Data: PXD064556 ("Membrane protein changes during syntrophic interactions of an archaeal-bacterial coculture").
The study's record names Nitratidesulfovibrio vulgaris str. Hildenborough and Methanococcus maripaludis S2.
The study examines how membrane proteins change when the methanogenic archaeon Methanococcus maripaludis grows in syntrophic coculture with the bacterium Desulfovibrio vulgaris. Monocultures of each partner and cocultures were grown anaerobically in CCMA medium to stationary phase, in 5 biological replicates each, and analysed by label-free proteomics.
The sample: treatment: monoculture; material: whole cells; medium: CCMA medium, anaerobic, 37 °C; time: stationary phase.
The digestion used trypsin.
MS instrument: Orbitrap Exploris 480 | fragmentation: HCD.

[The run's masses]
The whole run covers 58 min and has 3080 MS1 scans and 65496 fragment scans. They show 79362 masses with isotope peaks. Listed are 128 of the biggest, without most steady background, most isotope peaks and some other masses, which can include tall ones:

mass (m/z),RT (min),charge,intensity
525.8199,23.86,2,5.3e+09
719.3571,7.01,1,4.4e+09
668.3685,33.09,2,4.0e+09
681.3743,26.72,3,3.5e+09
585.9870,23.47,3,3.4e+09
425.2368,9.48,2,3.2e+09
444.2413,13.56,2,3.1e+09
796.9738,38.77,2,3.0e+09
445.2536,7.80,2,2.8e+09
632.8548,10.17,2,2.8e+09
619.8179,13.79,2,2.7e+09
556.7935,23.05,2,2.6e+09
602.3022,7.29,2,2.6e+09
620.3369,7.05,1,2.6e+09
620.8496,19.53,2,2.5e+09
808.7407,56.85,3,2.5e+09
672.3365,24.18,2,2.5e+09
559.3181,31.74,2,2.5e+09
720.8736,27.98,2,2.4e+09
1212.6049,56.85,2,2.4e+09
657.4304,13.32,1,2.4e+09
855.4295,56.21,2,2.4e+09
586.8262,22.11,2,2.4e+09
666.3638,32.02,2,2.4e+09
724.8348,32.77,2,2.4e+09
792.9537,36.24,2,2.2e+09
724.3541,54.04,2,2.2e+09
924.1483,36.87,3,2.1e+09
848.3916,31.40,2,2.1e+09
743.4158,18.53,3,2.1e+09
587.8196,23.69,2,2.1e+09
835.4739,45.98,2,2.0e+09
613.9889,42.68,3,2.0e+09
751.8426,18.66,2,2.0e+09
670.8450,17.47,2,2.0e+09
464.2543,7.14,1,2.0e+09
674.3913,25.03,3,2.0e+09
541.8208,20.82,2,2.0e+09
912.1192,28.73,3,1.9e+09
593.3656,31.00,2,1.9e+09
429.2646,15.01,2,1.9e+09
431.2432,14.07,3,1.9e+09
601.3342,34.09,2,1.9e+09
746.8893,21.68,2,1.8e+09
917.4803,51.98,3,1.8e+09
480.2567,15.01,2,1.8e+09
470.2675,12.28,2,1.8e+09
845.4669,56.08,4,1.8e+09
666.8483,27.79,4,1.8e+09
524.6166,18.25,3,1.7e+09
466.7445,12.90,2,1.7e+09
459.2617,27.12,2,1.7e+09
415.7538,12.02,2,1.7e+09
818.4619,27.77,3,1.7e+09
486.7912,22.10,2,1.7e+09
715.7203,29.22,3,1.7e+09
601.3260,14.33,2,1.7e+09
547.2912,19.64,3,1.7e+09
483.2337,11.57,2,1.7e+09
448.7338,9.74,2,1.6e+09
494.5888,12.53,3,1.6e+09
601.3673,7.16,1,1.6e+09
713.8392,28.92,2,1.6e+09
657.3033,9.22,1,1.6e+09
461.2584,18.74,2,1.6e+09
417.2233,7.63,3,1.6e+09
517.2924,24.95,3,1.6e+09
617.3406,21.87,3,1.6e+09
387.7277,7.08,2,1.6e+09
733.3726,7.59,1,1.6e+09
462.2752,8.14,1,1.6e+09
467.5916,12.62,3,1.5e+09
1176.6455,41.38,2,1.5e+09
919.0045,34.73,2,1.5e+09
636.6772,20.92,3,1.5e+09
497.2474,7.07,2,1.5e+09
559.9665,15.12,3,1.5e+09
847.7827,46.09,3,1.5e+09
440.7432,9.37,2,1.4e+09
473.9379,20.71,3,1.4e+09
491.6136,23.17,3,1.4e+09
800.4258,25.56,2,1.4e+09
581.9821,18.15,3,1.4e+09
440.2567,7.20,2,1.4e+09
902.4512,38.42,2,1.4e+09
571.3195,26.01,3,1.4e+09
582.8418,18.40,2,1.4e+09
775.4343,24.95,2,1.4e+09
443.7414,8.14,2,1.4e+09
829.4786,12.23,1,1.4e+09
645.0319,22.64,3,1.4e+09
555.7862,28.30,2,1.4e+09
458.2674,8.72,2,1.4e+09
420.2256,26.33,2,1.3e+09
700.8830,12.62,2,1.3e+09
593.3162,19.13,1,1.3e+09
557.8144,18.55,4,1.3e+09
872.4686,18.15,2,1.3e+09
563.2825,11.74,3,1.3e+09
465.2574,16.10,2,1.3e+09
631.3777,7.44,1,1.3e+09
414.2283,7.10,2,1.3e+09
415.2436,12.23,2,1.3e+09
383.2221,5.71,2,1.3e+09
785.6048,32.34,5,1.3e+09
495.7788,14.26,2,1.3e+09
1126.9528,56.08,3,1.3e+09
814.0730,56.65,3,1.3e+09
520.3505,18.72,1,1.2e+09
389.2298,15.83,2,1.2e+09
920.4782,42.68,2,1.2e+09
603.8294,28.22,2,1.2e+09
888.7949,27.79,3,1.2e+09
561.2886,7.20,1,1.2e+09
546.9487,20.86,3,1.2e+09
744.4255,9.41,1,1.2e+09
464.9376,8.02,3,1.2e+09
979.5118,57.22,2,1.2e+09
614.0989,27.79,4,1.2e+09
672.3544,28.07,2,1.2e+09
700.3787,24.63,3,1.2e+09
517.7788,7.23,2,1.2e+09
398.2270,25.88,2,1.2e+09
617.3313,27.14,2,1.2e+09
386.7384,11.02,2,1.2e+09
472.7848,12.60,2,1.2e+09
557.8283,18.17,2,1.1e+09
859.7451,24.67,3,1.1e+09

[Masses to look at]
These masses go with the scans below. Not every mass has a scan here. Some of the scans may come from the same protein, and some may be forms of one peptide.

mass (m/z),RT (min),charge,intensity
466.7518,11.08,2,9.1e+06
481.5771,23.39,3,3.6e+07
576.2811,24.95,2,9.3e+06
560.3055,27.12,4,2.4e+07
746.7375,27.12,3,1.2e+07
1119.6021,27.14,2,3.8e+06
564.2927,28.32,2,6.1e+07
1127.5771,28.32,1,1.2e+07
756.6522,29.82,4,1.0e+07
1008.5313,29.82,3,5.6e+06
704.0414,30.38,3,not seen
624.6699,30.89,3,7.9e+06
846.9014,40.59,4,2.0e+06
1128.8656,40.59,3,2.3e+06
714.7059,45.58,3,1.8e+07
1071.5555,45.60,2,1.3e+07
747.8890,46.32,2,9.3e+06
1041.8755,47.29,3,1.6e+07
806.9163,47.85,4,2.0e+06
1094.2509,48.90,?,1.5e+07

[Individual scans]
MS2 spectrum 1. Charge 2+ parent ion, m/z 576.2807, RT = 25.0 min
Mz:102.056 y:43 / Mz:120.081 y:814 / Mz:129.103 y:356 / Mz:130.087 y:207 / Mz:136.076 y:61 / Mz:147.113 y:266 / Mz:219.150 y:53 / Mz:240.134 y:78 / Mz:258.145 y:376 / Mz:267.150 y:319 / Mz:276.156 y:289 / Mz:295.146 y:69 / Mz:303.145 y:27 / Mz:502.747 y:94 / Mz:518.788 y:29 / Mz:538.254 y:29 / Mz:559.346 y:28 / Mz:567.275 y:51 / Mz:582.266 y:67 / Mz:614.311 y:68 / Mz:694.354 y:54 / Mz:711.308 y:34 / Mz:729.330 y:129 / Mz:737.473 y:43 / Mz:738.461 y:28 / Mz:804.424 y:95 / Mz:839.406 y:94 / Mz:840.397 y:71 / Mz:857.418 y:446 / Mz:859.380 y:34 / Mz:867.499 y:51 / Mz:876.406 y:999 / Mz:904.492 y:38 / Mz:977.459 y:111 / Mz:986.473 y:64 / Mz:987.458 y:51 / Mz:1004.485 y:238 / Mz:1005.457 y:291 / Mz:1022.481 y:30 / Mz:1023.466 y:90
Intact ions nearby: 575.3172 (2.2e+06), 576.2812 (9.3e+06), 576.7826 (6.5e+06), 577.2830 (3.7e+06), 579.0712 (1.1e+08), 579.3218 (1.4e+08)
Peak identities: 147.113: y1; 276.156: y2; 538.254: y4; 694.354: y5; 857.418: y6; 1004.485: y7; 502.747: y7^2+; 295.146: b2; 614.311: b4; 876.406: b6; 1005.457: b7; 129.103: y1-H2O; 130.087: y1-NH3; 258.145: y2-H2O; 839.406: y6-H2O; 840.397: y6-NH3; 986.473: y7-H2O; 987.458: y7-NH3; 859.380: b6-NH3; 267.150: a2; 977.459: a7; 567.275: prec-H2O^2+; 582.266: YRFD internal; 102.056: imm. E; 120.081: imm. F; 136.076: imm. Y
Hits:
1) FFYRFDEK - 0.99
Source protein: Glutamate synthase large subunit archaeal subunit 1 (MMP0080, Q6M138)

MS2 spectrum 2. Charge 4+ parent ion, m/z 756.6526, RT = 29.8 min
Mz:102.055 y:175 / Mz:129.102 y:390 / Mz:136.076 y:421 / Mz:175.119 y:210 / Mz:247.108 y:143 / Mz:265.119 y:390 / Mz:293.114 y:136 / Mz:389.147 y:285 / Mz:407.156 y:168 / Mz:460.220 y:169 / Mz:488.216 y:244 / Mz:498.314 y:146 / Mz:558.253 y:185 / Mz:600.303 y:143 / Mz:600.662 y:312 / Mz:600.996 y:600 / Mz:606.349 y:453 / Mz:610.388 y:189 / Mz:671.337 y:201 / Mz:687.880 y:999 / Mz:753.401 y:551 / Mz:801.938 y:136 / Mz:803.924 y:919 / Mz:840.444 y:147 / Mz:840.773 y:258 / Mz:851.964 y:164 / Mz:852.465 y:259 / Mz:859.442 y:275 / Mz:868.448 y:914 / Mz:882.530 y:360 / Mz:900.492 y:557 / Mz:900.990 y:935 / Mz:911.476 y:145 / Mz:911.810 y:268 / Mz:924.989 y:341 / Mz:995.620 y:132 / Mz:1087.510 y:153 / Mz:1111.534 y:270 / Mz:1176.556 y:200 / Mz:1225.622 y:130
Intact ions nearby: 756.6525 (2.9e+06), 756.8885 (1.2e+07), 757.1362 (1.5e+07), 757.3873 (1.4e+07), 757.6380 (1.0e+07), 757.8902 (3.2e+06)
Peak identities: 175.119: y1; 851.964: y14^2+; 900.492: y15^2+; 600.662: y15^3+; 1111.534: b9; 102.055: imm. E; 136.076: imm. Y; 600.996: y15^3+ isotope; 852.465: y14^2+ isotope; 900.990: y15^2+ isotope
Hits:
1) YGYILKDEEIPTEEGIIKKEQVSWR - 0.60
Source protein: Glutamate synthase large subunit archaeal subunit 1 (MMP0080, Q6M138), if the peptide is right

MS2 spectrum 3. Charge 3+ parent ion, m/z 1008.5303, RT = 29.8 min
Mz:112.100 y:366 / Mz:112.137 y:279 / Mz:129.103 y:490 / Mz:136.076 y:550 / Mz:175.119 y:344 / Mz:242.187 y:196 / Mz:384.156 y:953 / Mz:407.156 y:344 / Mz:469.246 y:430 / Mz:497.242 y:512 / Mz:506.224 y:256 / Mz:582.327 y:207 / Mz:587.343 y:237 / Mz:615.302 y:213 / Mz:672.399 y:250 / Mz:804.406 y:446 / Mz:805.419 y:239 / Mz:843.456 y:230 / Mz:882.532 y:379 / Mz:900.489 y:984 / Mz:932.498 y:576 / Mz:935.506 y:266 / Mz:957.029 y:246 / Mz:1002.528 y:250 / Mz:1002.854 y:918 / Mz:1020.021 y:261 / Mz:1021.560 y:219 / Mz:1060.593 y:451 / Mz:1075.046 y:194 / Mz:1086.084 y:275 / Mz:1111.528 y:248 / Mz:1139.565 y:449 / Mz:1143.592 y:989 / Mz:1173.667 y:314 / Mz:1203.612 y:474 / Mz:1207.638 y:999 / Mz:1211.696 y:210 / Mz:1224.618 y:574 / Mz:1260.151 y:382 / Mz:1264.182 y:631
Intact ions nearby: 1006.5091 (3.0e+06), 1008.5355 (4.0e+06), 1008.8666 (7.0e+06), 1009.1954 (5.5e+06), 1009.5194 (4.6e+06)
Peak identities: 175.119: y1; 804.406: y6; 932.498: y7; 1060.593: y8; 1173.667: y9; 587.343: y9^2+; 672.399: y11^2+; 900.489: y15^2+; 957.029: y16^2+; 1021.560: y17^2+; 1086.084: y18^2+; 1143.592: y19^2+; 1207.638: y20^2+; 1264.182: y21^2+; 384.156: b3; 497.242: b4; 1111.528: b9; 1224.618: b10; 843.456: y14-NH3^2+; 469.246: a4; 1002.528: prec-H2O^3+; 1002.854: prec-NH3^3+; 242.187: LK internal; 136.076: imm. Y
Hits:
1) YGYILKDEEIPTEEGIIKKEQVSWR - 0.99
Source protein: Glutamate synthase large subunit archaeal subunit 1 (MMP0080, Q6M138)

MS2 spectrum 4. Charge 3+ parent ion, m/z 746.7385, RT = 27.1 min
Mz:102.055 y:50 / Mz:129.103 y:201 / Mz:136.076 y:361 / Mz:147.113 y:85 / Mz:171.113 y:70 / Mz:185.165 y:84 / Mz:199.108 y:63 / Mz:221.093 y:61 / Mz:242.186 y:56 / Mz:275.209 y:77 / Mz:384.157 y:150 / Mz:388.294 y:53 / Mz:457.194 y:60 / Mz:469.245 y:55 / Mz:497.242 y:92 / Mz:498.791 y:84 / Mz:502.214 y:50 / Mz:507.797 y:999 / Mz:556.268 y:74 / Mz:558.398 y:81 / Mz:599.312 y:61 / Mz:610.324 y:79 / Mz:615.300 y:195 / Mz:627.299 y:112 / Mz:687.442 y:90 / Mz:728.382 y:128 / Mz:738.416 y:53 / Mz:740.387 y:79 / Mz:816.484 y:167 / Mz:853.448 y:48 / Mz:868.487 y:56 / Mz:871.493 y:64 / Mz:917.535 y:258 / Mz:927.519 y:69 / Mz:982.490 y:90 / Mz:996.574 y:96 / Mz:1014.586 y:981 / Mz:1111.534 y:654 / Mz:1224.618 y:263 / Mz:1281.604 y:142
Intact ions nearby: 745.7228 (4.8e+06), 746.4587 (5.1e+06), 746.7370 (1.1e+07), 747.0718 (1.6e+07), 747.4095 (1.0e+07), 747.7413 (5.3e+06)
Relative to scan 3, the neutral mass is about 785.38 Da lighter. Recurring here: that scan's b3, b4, b9 and b10. Moved by the same mass, divided by the ion's charge: scan 3's y9 to 388.294 (y3 here), y15^2+ to 507.797 (y9^2+ here), y21^2+ to 871.493 (y15^2+ here).
Peak identities: 147.113: y1; 275.209: y2; 388.294: y3; 558.398: y5; 687.442: y6; 816.484: y7; 917.535: y8; 1014.586: y9; 507.797: y9^2+; 871.493: y15^2+; 221.093: b2; 384.157: b3; 497.242: b4; 610.324: b5; 738.416: b6; 853.448: b7; 982.490: b8; 1111.534: b9; 556.268: b9^2+; 1224.618: b10; 129.103: y1-H2O; 996.574: y9-H2O; 498.791: y9-H2O^2+; 469.245: a4; 171.113: GI internal; 199.108: PT internal; 242.186: LK internal; 457.194: PTEE internal; 502.214: KDEE internal; 627.299: PTEEGI internal; 102.055: imm. E; 136.076: imm. Y
Hits:
1) YGYILKDEEIPTEEGIIKK - 0.99
Source protein: Glutamate synthase large subunit archaeal subunit 1 (MMP0080, Q6M138)

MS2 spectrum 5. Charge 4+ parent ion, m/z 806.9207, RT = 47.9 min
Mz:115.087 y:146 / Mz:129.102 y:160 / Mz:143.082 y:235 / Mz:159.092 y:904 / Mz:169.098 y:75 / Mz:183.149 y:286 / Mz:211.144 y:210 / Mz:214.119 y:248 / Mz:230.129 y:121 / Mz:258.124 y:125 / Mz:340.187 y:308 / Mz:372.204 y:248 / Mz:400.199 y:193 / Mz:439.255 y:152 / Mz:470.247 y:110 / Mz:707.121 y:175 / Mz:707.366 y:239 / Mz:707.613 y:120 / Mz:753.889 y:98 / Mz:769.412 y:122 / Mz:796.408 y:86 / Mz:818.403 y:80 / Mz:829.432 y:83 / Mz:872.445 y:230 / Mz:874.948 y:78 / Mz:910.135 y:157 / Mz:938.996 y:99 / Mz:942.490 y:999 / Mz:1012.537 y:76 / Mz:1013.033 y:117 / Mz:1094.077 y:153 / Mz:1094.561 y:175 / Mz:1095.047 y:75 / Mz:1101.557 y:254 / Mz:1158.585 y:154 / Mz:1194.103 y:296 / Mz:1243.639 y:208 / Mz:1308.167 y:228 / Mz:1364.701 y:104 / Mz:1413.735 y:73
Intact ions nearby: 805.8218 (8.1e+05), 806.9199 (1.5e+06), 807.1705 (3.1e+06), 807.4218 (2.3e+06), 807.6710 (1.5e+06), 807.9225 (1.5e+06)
Peak identities: 470.247: y4; 769.412: y6; 1101.557: y9; 818.403: y13^2+; 874.948: y14^2+; 938.996: y15^2+; 1012.537: y16^2+; 1094.077: y17^2+; 1158.585: y18^2+; 1194.103: y19^2+; 796.408: y19^3+; 1243.639: y20^2+; 829.432: y20^3+; 1308.167: y21^2+; 872.445: y21^3+; 1364.701: y22^2+; 910.135: y22^3+; 942.490: y23^3+; 143.082: b2; 214.119: b3; 400.199: b4; 115.087: a2; 372.204: a4; 183.149: PL-CO internal; 211.144: PL internal; 230.129: AW-CO internal; 258.124: AW internal; 340.187: PLE internal; 439.255: PLEV internal; 159.092: imm. W; 1013.033: y16^2+ isotope
Hits:
1) AAAWPLEVAEYFKIDQYKGFQWLSHAR - 0.99
Source protein: Glutamate synthase large subunit archaeal subunit 1 (MMP0080, Q6M138)

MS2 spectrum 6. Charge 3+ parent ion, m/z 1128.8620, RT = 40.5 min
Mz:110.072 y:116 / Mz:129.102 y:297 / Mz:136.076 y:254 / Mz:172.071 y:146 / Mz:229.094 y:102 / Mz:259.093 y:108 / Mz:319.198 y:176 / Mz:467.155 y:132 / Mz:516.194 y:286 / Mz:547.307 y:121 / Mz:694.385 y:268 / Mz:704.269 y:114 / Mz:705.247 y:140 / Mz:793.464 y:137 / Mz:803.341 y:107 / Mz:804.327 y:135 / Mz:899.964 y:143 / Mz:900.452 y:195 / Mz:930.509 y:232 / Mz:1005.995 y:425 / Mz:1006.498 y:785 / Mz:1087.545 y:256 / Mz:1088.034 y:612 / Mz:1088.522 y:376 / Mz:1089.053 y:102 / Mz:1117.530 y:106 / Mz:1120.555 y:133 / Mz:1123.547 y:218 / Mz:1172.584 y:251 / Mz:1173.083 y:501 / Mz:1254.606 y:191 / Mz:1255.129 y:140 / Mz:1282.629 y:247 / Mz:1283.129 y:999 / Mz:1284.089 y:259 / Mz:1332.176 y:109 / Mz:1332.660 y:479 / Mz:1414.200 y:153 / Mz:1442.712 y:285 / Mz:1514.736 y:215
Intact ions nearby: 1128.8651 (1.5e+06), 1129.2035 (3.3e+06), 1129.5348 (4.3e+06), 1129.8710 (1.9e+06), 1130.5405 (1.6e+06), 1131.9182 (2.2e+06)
Peak identities: 319.198: y3; 547.307: y5; 694.385: y6; 793.464: y7; 930.509: y8; 899.964: y15^2+; 1005.995: y17^2+; 1087.545: y18^2+; 1172.584: y20^2+; 1282.629: y22^2+; 1332.176: y23^2+; 172.071: b2; 229.094: b3; 129.102: y1-H2O; 704.269: b8-H2O; 705.247: b8-NH3; 803.341: b9-H2O; 804.327: b9-NH3; 110.072: imm. H; 136.076: imm. Y; 1006.498: y17^2+ isotope; 1173.083: y20^2+ isotope
Hits:
1) GNGEGSGYVGYGIYPDYKDDYAIHVFLDATK - 0.90
Source protein: Glutamate synthase large subunit archaeal subunit 1 (MMP0080, Q6M138)

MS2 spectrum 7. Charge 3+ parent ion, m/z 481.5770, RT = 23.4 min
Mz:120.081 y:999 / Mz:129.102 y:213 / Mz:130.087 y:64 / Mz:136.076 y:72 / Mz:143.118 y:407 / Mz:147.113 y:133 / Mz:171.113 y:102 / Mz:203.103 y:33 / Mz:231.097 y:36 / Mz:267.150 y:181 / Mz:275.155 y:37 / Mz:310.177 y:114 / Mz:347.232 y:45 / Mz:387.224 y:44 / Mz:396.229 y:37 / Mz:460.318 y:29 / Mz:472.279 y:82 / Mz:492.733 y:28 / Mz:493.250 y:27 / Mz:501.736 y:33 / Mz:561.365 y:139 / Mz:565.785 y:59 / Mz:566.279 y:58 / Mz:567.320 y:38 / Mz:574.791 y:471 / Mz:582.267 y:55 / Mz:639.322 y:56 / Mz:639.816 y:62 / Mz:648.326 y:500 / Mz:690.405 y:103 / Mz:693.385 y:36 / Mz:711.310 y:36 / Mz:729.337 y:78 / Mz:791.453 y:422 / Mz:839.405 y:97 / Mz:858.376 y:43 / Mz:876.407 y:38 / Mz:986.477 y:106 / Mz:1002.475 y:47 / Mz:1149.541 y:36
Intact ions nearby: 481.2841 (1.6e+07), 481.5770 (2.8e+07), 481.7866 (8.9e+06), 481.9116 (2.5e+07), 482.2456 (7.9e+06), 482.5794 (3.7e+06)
Relative to scan 1, this peptide measures about 291.16 Da heavier. The peaks in common include scan 1's b6 and y1. Moved by the same mass, divided by the ion's charge: scan 1's y2 to 567.320 (y4 here), y7^2+ to 648.326 (y9^2+ here).
Peak identities: 147.113: y1; 310.177: y2; 567.320: y4; 574.791: y8^2+; 648.326: y9^2+; 876.407: b6; 129.102: y1-H2O; 130.087: y1-NH3; 275.155: y4-H2O^2+; 565.785: y8-H2O^2+; 566.279: y8-NH3^2+; 639.322: y9-H2O^2+; 639.816: y9-NH3^2+; 267.150: a2; 582.267: YRFD internal; 120.081: imm. F; 136.076: imm. Y
Hits:
1) FFYRFDEKYK - 0.99
Source protein: Glutamate synthase large subunit archaeal subunit 1 (MMP0080, Q6M138)
Probable co-eluting peptide: GITETISLK (2+), giving 171.113: b2; 347.232: y3; 561.365: y5; 690.405: y6; 791.453: y7

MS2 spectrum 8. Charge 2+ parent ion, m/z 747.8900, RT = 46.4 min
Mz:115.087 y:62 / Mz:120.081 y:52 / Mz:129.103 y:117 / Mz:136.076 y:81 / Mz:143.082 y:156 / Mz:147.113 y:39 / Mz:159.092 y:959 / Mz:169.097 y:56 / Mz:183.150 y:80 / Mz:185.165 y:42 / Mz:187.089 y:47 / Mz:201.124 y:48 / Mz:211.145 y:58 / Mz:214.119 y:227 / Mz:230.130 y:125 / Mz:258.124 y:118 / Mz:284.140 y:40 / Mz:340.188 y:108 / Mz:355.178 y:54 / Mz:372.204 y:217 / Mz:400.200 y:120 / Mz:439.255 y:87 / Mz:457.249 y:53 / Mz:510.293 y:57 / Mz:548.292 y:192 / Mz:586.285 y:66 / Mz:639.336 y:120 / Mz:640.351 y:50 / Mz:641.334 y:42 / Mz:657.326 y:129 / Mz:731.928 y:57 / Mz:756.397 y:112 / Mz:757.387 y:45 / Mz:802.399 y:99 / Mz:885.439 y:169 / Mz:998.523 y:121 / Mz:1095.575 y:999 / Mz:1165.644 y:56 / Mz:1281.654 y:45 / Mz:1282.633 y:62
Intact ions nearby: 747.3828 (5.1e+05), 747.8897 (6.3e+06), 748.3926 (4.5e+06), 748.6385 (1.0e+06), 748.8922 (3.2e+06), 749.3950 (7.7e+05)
Against scan 5, the neutral mass is about 1729.89 Da lighter. Recurring here: that scan's b2, b3 and b4.
Peak identities: 147.113: y1; 457.249: y3; 586.285: y4; 657.326: y5; 756.397: y6; 885.439: y7; 998.523: y8; 1095.575: y9; 548.292: y9^2+; 1281.654: y10; 641.334: y10^2+; 143.082: b2; 214.119: b3; 400.200: b4; 129.103: y1-H2O; 115.087: a2; 372.204: a4; 183.150: PL-CO internal; 211.145: PL internal; 230.130: AW-CO internal; 258.124: AW internal; 284.140: WP internal; 340.188: PLE internal; 355.178: AWP internal; 439.255: PLEV internal; 510.293: PLEVA internal; 639.336: PLEVAE internal; 120.081: imm. F; 136.076: imm. Y; 159.092: imm. W
Hits:
1) AAAWPLEVAEYFK - 0.99
Source protein: Glutamate synthase large subunit archaeal subunit 1 (MMP0080, Q6M138)

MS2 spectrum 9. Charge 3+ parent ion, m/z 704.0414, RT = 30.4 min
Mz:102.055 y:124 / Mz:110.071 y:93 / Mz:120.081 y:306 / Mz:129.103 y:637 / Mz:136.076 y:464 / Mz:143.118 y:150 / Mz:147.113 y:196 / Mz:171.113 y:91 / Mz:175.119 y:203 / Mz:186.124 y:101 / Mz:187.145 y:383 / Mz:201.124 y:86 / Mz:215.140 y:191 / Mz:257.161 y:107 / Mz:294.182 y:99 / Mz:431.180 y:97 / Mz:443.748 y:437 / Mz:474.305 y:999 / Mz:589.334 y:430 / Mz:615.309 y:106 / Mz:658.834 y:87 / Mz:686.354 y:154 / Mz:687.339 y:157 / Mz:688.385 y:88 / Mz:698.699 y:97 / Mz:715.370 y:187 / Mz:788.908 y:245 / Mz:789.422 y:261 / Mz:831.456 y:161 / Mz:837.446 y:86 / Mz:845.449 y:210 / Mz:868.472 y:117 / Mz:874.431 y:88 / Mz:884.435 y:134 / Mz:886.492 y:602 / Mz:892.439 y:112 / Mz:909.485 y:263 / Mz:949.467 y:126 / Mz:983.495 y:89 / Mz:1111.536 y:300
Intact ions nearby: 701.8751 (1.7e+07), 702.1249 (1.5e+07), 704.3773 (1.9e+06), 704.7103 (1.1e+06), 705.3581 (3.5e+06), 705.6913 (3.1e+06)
Against scan 4, this peptide measures about 128.09 Da lighter. Shared peaks include that scan's b9 and y1. Shifted by that mass, divided by the ion's charge: that scan's y7 to 688.385 (y6 here), y9 to 886.492 (y8 here), y9^2+ to 443.748 (y8^2+ here).
Peak identities: 147.113: y1; 187.145: y3^2+; 688.385: y6; 886.492: y8; 443.748: y8^2+; 1111.536: b9; 129.103: y1-H2O; 868.472: y8-H2O; 102.055: imm. E; 136.076: imm. Y
Hits:
1) YGYILKDEEIPTEEGIIK - 0.90
Source protein: Glutamate synthase large subunit archaeal subunit 1 (MMP0080, Q6M138)

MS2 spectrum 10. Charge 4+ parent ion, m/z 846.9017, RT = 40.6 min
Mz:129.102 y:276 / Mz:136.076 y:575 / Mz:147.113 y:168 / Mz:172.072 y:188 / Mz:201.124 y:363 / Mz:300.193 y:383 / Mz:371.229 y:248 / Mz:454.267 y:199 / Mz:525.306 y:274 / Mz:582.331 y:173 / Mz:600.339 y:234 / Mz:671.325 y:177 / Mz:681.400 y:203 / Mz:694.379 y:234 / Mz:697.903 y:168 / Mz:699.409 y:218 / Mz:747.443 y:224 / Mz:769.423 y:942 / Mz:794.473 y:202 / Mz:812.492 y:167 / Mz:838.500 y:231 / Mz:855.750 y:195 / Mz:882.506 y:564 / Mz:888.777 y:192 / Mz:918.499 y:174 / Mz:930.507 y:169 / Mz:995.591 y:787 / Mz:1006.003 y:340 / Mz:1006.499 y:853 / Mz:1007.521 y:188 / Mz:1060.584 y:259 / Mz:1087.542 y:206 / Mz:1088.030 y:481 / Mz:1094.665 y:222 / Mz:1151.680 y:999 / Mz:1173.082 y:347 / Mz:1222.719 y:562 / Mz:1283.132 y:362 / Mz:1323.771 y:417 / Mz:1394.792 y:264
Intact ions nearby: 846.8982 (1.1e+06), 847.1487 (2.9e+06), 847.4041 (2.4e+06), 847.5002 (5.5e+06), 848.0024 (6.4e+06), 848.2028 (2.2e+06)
The same neutral mass as scan 6, at another charge and at about the same time. Recurring here: scan 6's b2, y6, y8 and y17^2+.
Peak identities: 147.113: y1; 694.379: y6; 930.507: y8; 1006.003: y17^2+; 172.072: b2; 129.102: y1-H2O; 136.076: imm. Y
Hits:
1) GNGEGSGYVGYGIYPDYKDDYAIHVFLDATK - 0.60
Source protein: Glutamate synthase large subunit archaeal subunit 1 (MMP0080, Q6M138), if the peptide is right
Probable co-eluting peptide: SLVATAGVLLGTVEHVK (2+), giving 201.124: b2; 300.193: b3; 371.229: b4; 600.339: b7; 699.409: b8; 769.423: y7; 812.492: b9; 882.506: y8; 995.591: y9; 1094.665: y10; 1151.680: y11; 1222.719: y12; 1323.771: y13

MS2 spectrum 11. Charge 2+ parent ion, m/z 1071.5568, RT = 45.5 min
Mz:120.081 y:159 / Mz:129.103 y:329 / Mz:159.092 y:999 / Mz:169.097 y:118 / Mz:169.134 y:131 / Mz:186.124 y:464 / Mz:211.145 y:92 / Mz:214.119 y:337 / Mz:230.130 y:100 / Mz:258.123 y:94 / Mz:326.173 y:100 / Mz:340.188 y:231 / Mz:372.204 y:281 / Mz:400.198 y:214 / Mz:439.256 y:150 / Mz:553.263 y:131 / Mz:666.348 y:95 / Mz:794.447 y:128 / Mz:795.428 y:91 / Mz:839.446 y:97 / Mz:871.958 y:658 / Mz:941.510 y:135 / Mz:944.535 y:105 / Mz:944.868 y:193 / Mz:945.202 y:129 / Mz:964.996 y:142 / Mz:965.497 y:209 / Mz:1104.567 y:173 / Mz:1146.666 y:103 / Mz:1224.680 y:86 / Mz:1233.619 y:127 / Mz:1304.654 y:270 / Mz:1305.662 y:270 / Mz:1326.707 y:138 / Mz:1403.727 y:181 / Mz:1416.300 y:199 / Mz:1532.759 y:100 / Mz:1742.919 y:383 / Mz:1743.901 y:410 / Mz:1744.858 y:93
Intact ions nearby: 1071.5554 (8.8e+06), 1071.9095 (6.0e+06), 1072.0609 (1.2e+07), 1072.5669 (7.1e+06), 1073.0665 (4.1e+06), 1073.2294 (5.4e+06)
Compared with scan 8, this peptide measures about 647.33 Da heavier. The peaks in common include that scan's b3 and b4. Moved by the same mass: that scan's y1 to 794.447 (y6 here), y3 to 1104.567 (y8 here), y4 to 1233.619 (y9 here), y5 to 1304.654 (y10 here), y6 to 1403.727 (y11 here).
Peak identities: 553.263: y4; 666.348: y5; 794.447: y6; 941.510: y7; 1104.567: y8; 1233.619: y9; 1304.654: y10; 1403.727: y11; 1532.759: y12; 1742.919: y14; 871.958: y14^2+; 964.996: y15^2+; 214.119: b3; 400.198: b4; 795.428: b14^2+; 129.103: y1-H2O; 186.124: a3; 372.204: a4; 211.145: PL internal; 230.130: AW-CO internal; 258.123: AW internal; 340.188: PLE internal; 439.256: PLEV internal; 120.081: imm. F; 159.092: imm. W; 965.497: y15^2+ isotope; 1305.662: y10 isotope
Hits:
1) AAAWPLEVAEYFKIDQYK - 0.99
Source protein: Glutamate synthase large subunit archaeal subunit 1 (MMP0080, Q6M138)

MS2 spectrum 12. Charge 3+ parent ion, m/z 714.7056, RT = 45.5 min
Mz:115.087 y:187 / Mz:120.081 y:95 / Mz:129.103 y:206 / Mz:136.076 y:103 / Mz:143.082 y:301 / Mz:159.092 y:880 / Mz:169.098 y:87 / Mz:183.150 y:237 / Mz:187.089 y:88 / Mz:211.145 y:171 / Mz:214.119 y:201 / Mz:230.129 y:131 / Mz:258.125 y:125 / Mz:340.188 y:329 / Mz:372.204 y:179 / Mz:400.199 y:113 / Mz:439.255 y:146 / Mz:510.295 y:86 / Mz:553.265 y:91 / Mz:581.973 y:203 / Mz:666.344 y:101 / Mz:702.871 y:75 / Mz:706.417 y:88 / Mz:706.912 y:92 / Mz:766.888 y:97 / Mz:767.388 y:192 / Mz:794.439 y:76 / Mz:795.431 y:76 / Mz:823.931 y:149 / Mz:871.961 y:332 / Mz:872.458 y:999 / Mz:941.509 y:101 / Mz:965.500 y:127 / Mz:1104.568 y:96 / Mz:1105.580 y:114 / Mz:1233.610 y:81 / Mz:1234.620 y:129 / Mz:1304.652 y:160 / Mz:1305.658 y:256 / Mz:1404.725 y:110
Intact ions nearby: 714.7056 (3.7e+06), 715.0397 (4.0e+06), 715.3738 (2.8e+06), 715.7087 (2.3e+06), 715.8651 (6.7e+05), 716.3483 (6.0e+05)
Same neutral mass as scan 11, at another charge and at about the same time. Shared peaks include scan 11's y4, y5, y6, y7, y8, y9, y10 and y14^2+.
Peak identities: 553.265: y4; 666.344: y5; 794.439: y6; 941.509: y7; 1104.568: y8; 1233.610: y9; 1304.652: y10; 766.888: y12^2+; 871.961: y14^2+; 143.082: b2; 214.119: b3; 400.199: b4; 795.431: b14^2+; 129.103: y1-H2O; 115.087: a2; 372.204: a4; 183.150: PL-CO internal; 211.145: PL internal; 230.129: AW-CO internal; 258.125: AW internal; 340.188: PLE internal; 439.255: PLEV internal; 510.295: PLEVA internal; 120.081: imm. F; 136.076: imm. Y; 159.092: imm. W; 1105.580: y8 isotope
Hits:
1) AAAWPLEVAEYFKIDQYK - 0.99
Source protein: Glutamate synthase large subunit archaeal subunit 1 (MMP0080, Q6M138)

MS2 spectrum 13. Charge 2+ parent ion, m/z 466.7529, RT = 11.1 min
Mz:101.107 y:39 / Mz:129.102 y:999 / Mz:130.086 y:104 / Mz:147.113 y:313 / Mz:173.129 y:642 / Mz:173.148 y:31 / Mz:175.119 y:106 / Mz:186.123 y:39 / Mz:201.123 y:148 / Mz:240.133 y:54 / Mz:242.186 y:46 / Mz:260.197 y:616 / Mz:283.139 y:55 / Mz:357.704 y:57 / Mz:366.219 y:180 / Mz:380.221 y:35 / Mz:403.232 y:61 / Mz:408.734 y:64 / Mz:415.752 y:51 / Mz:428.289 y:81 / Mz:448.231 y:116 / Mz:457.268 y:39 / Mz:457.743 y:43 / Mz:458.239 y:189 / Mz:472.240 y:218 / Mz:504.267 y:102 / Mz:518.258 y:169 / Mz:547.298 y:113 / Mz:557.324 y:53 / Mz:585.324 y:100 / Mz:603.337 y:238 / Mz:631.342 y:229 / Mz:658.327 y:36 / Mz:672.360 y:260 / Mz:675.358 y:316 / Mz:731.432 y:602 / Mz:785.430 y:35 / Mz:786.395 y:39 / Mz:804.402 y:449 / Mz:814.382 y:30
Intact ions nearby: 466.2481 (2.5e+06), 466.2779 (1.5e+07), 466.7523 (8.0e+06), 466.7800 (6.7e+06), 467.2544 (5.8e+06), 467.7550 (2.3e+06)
Peak identities: 175.119: y1; 448.231: y3; 547.298: y4; 675.358: y5; 804.402: y6; 658.327: y5-NH3; 786.395: y6-H2O; 240.133: b2-H2O; 101.107: a1; 457.743: prec-H2O^2+; 458.239: prec-NH3^2+
Hits:
1) KEQVSWR - 0.95
Source protein: Glutamate synthase large subunit archaeal subunit 1 (MMP0080, Q6M138)

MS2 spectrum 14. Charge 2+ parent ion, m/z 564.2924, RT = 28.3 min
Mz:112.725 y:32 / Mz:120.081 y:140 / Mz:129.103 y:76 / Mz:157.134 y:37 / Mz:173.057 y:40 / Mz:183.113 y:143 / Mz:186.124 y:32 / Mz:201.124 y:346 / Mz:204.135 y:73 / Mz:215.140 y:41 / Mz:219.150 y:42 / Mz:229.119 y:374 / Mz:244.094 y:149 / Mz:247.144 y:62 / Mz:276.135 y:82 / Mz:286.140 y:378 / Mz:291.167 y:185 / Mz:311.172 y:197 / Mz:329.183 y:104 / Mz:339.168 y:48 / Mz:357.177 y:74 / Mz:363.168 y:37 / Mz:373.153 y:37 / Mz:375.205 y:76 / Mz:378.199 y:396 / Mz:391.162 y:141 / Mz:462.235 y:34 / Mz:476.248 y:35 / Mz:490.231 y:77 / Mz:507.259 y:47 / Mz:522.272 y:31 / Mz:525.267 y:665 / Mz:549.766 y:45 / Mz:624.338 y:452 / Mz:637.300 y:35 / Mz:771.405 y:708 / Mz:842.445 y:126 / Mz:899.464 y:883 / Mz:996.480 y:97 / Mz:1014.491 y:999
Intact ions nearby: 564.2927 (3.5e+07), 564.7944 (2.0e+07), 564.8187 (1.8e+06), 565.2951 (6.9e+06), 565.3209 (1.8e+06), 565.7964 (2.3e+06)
Peak identities: 204.135: y2; 291.167: y3; 378.199: y4; 525.267: y5; 624.338: y6; 771.405: y7; 842.445: y8; 899.464: y9; 1014.491: y10; 229.119: b2; 286.140: b3; 357.177: b4; 129.103: y1-H2O; 186.124: y2-H2O; 507.259: y5-H2O; 996.480: y10-H2O; 339.168: b4-H2O; 201.124: a2; 329.183: a4; 173.057: DG internal; 219.150: FV-CO internal; 244.094: DGA internal; 247.144: FV internal; 276.135: GAF internal; 375.205: GAFV internal; 391.162: DGAF internal; 120.081: imm. F
Hits:
1) IDGAFVFSSGK - 0.99
Source protein: Glutamate synthase large subunit archaeal subunit 1 (MMP0080, Q6M138)

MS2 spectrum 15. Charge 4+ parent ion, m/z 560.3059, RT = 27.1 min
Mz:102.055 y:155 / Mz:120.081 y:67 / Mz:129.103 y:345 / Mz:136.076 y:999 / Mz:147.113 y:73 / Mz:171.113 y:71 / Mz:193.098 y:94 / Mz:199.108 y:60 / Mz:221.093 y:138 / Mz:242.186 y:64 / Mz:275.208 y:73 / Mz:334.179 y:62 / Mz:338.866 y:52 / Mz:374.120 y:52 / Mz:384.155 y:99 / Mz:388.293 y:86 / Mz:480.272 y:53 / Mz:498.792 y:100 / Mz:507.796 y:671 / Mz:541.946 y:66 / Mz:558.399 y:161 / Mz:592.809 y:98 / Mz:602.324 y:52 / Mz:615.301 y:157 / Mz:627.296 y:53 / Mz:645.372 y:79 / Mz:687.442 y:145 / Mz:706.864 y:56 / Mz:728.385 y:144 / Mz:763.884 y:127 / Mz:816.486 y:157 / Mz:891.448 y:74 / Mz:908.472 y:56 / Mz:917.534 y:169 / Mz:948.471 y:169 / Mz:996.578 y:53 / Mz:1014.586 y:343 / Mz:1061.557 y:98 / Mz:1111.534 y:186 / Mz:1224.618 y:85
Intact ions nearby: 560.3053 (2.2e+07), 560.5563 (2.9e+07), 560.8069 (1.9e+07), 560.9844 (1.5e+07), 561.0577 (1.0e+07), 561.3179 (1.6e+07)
Same neutral mass as scan 4, in a different charge state and at about the same time. The peaks in common include that scan's y2, y3, y5, y6, y7, y8, y9 and y9^2+.
Peak identities: 147.113: y1; 275.208: y2; 388.293: y3; 558.399: y5; 687.442: y6; 816.486: y7; 917.534: y8; 1014.586: y9; 507.796: y9^2+; 338.866: y9^3+; 221.093: b2; 384.155: b3; 1111.534: b9; 1224.618: b10; 129.103: y1-H2O; 996.578: y9-H2O; 498.792: y9-H2O^2+; 193.098: a2; 171.113: GI internal; 199.108: PT internal; 242.186: LK internal; 334.179: GYI internal; 374.120: DEE internal; 627.296: PTEEGI internal; 102.055: imm. E; 136.076: imm. Y
Hits:
1) YGYILKDEEIPTEEGIIKK - 0.99
Source protein: Glutamate synthase large subunit archaeal subunit 1 (MMP0080, Q6M138)

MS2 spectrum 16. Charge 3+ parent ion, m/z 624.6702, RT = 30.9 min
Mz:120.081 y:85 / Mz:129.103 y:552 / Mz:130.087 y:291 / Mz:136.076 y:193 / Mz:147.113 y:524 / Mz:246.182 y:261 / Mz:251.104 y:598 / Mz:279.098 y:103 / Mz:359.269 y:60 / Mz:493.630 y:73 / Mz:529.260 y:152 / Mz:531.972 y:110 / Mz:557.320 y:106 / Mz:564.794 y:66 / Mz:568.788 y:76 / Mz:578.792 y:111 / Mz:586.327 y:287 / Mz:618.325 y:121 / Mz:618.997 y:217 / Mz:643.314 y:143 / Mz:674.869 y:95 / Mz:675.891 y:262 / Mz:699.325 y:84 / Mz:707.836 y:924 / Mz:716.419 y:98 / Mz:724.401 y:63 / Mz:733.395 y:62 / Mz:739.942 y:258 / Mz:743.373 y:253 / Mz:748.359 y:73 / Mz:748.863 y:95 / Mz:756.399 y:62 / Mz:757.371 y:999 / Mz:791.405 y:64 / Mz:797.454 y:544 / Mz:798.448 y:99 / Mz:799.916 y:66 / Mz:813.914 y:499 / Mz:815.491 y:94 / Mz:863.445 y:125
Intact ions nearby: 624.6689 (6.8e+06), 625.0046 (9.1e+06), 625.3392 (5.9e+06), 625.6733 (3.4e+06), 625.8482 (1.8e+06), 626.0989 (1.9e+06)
Peak identities: 147.113: y1; 246.182: y2; 359.269: y3; 716.419: y6; 815.491: y7; 675.891: y11^2+; 739.942: y12^2+; 493.630: y12^3+; 797.454: y13^2+; 531.972: y13^3+; 586.327: y14^3+; 279.098: b2; 791.405: b6; 529.260: b8^2+; 578.792: b9^2+; 643.314: b10^2+; 707.836: b11^2+; 757.371: b12^2+; 813.914: b13^2+; 863.445: b14^2+; 129.103: y1-H2O; 130.087: y1-NH3; 699.325: b11-NH3^2+; 748.359: b12-H2O^2+; 748.863: b12-NH3^2+; 251.104: a2; 618.997: prec-NH3^3+; 136.076: imm. Y
Hits:
1) DYDKIRHEVEEVLVK - 0.99
Source protein: Glutamate synthase large subunit archaeal subunit 1 (MMP0080, Q6M138)

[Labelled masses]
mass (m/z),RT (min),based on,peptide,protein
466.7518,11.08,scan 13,KEQVSWR,Glutamate synthase large subunit archaeal subunit 1 (Q6M138)
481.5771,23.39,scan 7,FFYRFDEKYK,Glutamate synthase large subunit archaeal subunit 1 (Q6M138)
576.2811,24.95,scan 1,FFYRFDEK,Glutamate synthase large subunit archaeal subunit 1 (Q6M138)
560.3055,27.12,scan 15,YGYILKDEEIPTEEGIIKK,Glutamate synthase large subunit archaeal subunit 1 (Q6M138)
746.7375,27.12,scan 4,YGYILKDEEIPTEEGIIKK,Glutamate synthase large subunit archaeal subunit 1 (Q6M138)
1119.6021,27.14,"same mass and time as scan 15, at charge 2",YGYILKDEEIPTEEGIIKK,Glutamate synthase large subunit archaeal subunit 1 (Q6M138)
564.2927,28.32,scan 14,IDGAFVFSSGK,Glutamate synthase large subunit archaeal subunit 1 (Q6M138)
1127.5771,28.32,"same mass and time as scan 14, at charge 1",IDGAFVFSSGK,Glutamate synthase large subunit archaeal subunit 1 (Q6M138)
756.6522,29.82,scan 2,YGYILKDEEIPTEEGIIKKEQVSWR (uncertain),"Glutamate synthase large subunit archaeal subunit 1 (Q6M138), if the peptide is right"
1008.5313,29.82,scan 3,YGYILKDEEIPTEEGIIKKEQVSWR,Glutamate synthase large subunit archaeal subunit 1 (Q6M138)
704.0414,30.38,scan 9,YGYILKDEEIPTEEGIIK,Glutamate synthase large subunit archaeal subunit 1 (Q6M138)
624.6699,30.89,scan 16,DYDKIRHEVEEVLVK,Glutamate synthase large subunit archaeal subunit 1 (Q6M138)
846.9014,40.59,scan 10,GNGEGSGYVGYGIYPDYKDDYAIHVFLDATK (uncertain),"Glutamate synthase large subunit archaeal subunit 1 (Q6M138), if the peptide is right"
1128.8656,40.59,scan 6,GNGEGSGYVGYGIYPDYKDDYAIHVFLDATK,Glutamate synthase large subunit archaeal subunit 1 (Q6M138)
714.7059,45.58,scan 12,AAAWPLEVAEYFKIDQYK,Glutamate synthase large subunit archaeal subunit 1 (Q6M138)
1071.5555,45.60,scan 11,AAAWPLEVAEYFKIDQYK,Glutamate synthase large subunit archaeal subunit 1 (Q6M138)
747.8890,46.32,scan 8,AAAWPLEVAEYFK,Glutamate synthase large subunit archaeal subunit 1 (Q6M138)
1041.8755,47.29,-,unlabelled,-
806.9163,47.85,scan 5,AAAWPLEVAEYFKIDQYKGFQWLSHAR,Glutamate synthase large subunit archaeal subunit 1 (Q6M138)
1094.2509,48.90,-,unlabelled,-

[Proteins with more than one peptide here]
- Scans 1, 3, 4, 5, 6, 7, 8, 9, 11, 12, 13, 14, 15 and 16: 12 peptides of Glutamate synthase large subunit archaeal subunit 1 (MMP0080, Q6M138). These scans cover residues 31-111, 129-139 and 146-172 of its 363 residues. Scans 2 and 10 may belong here too.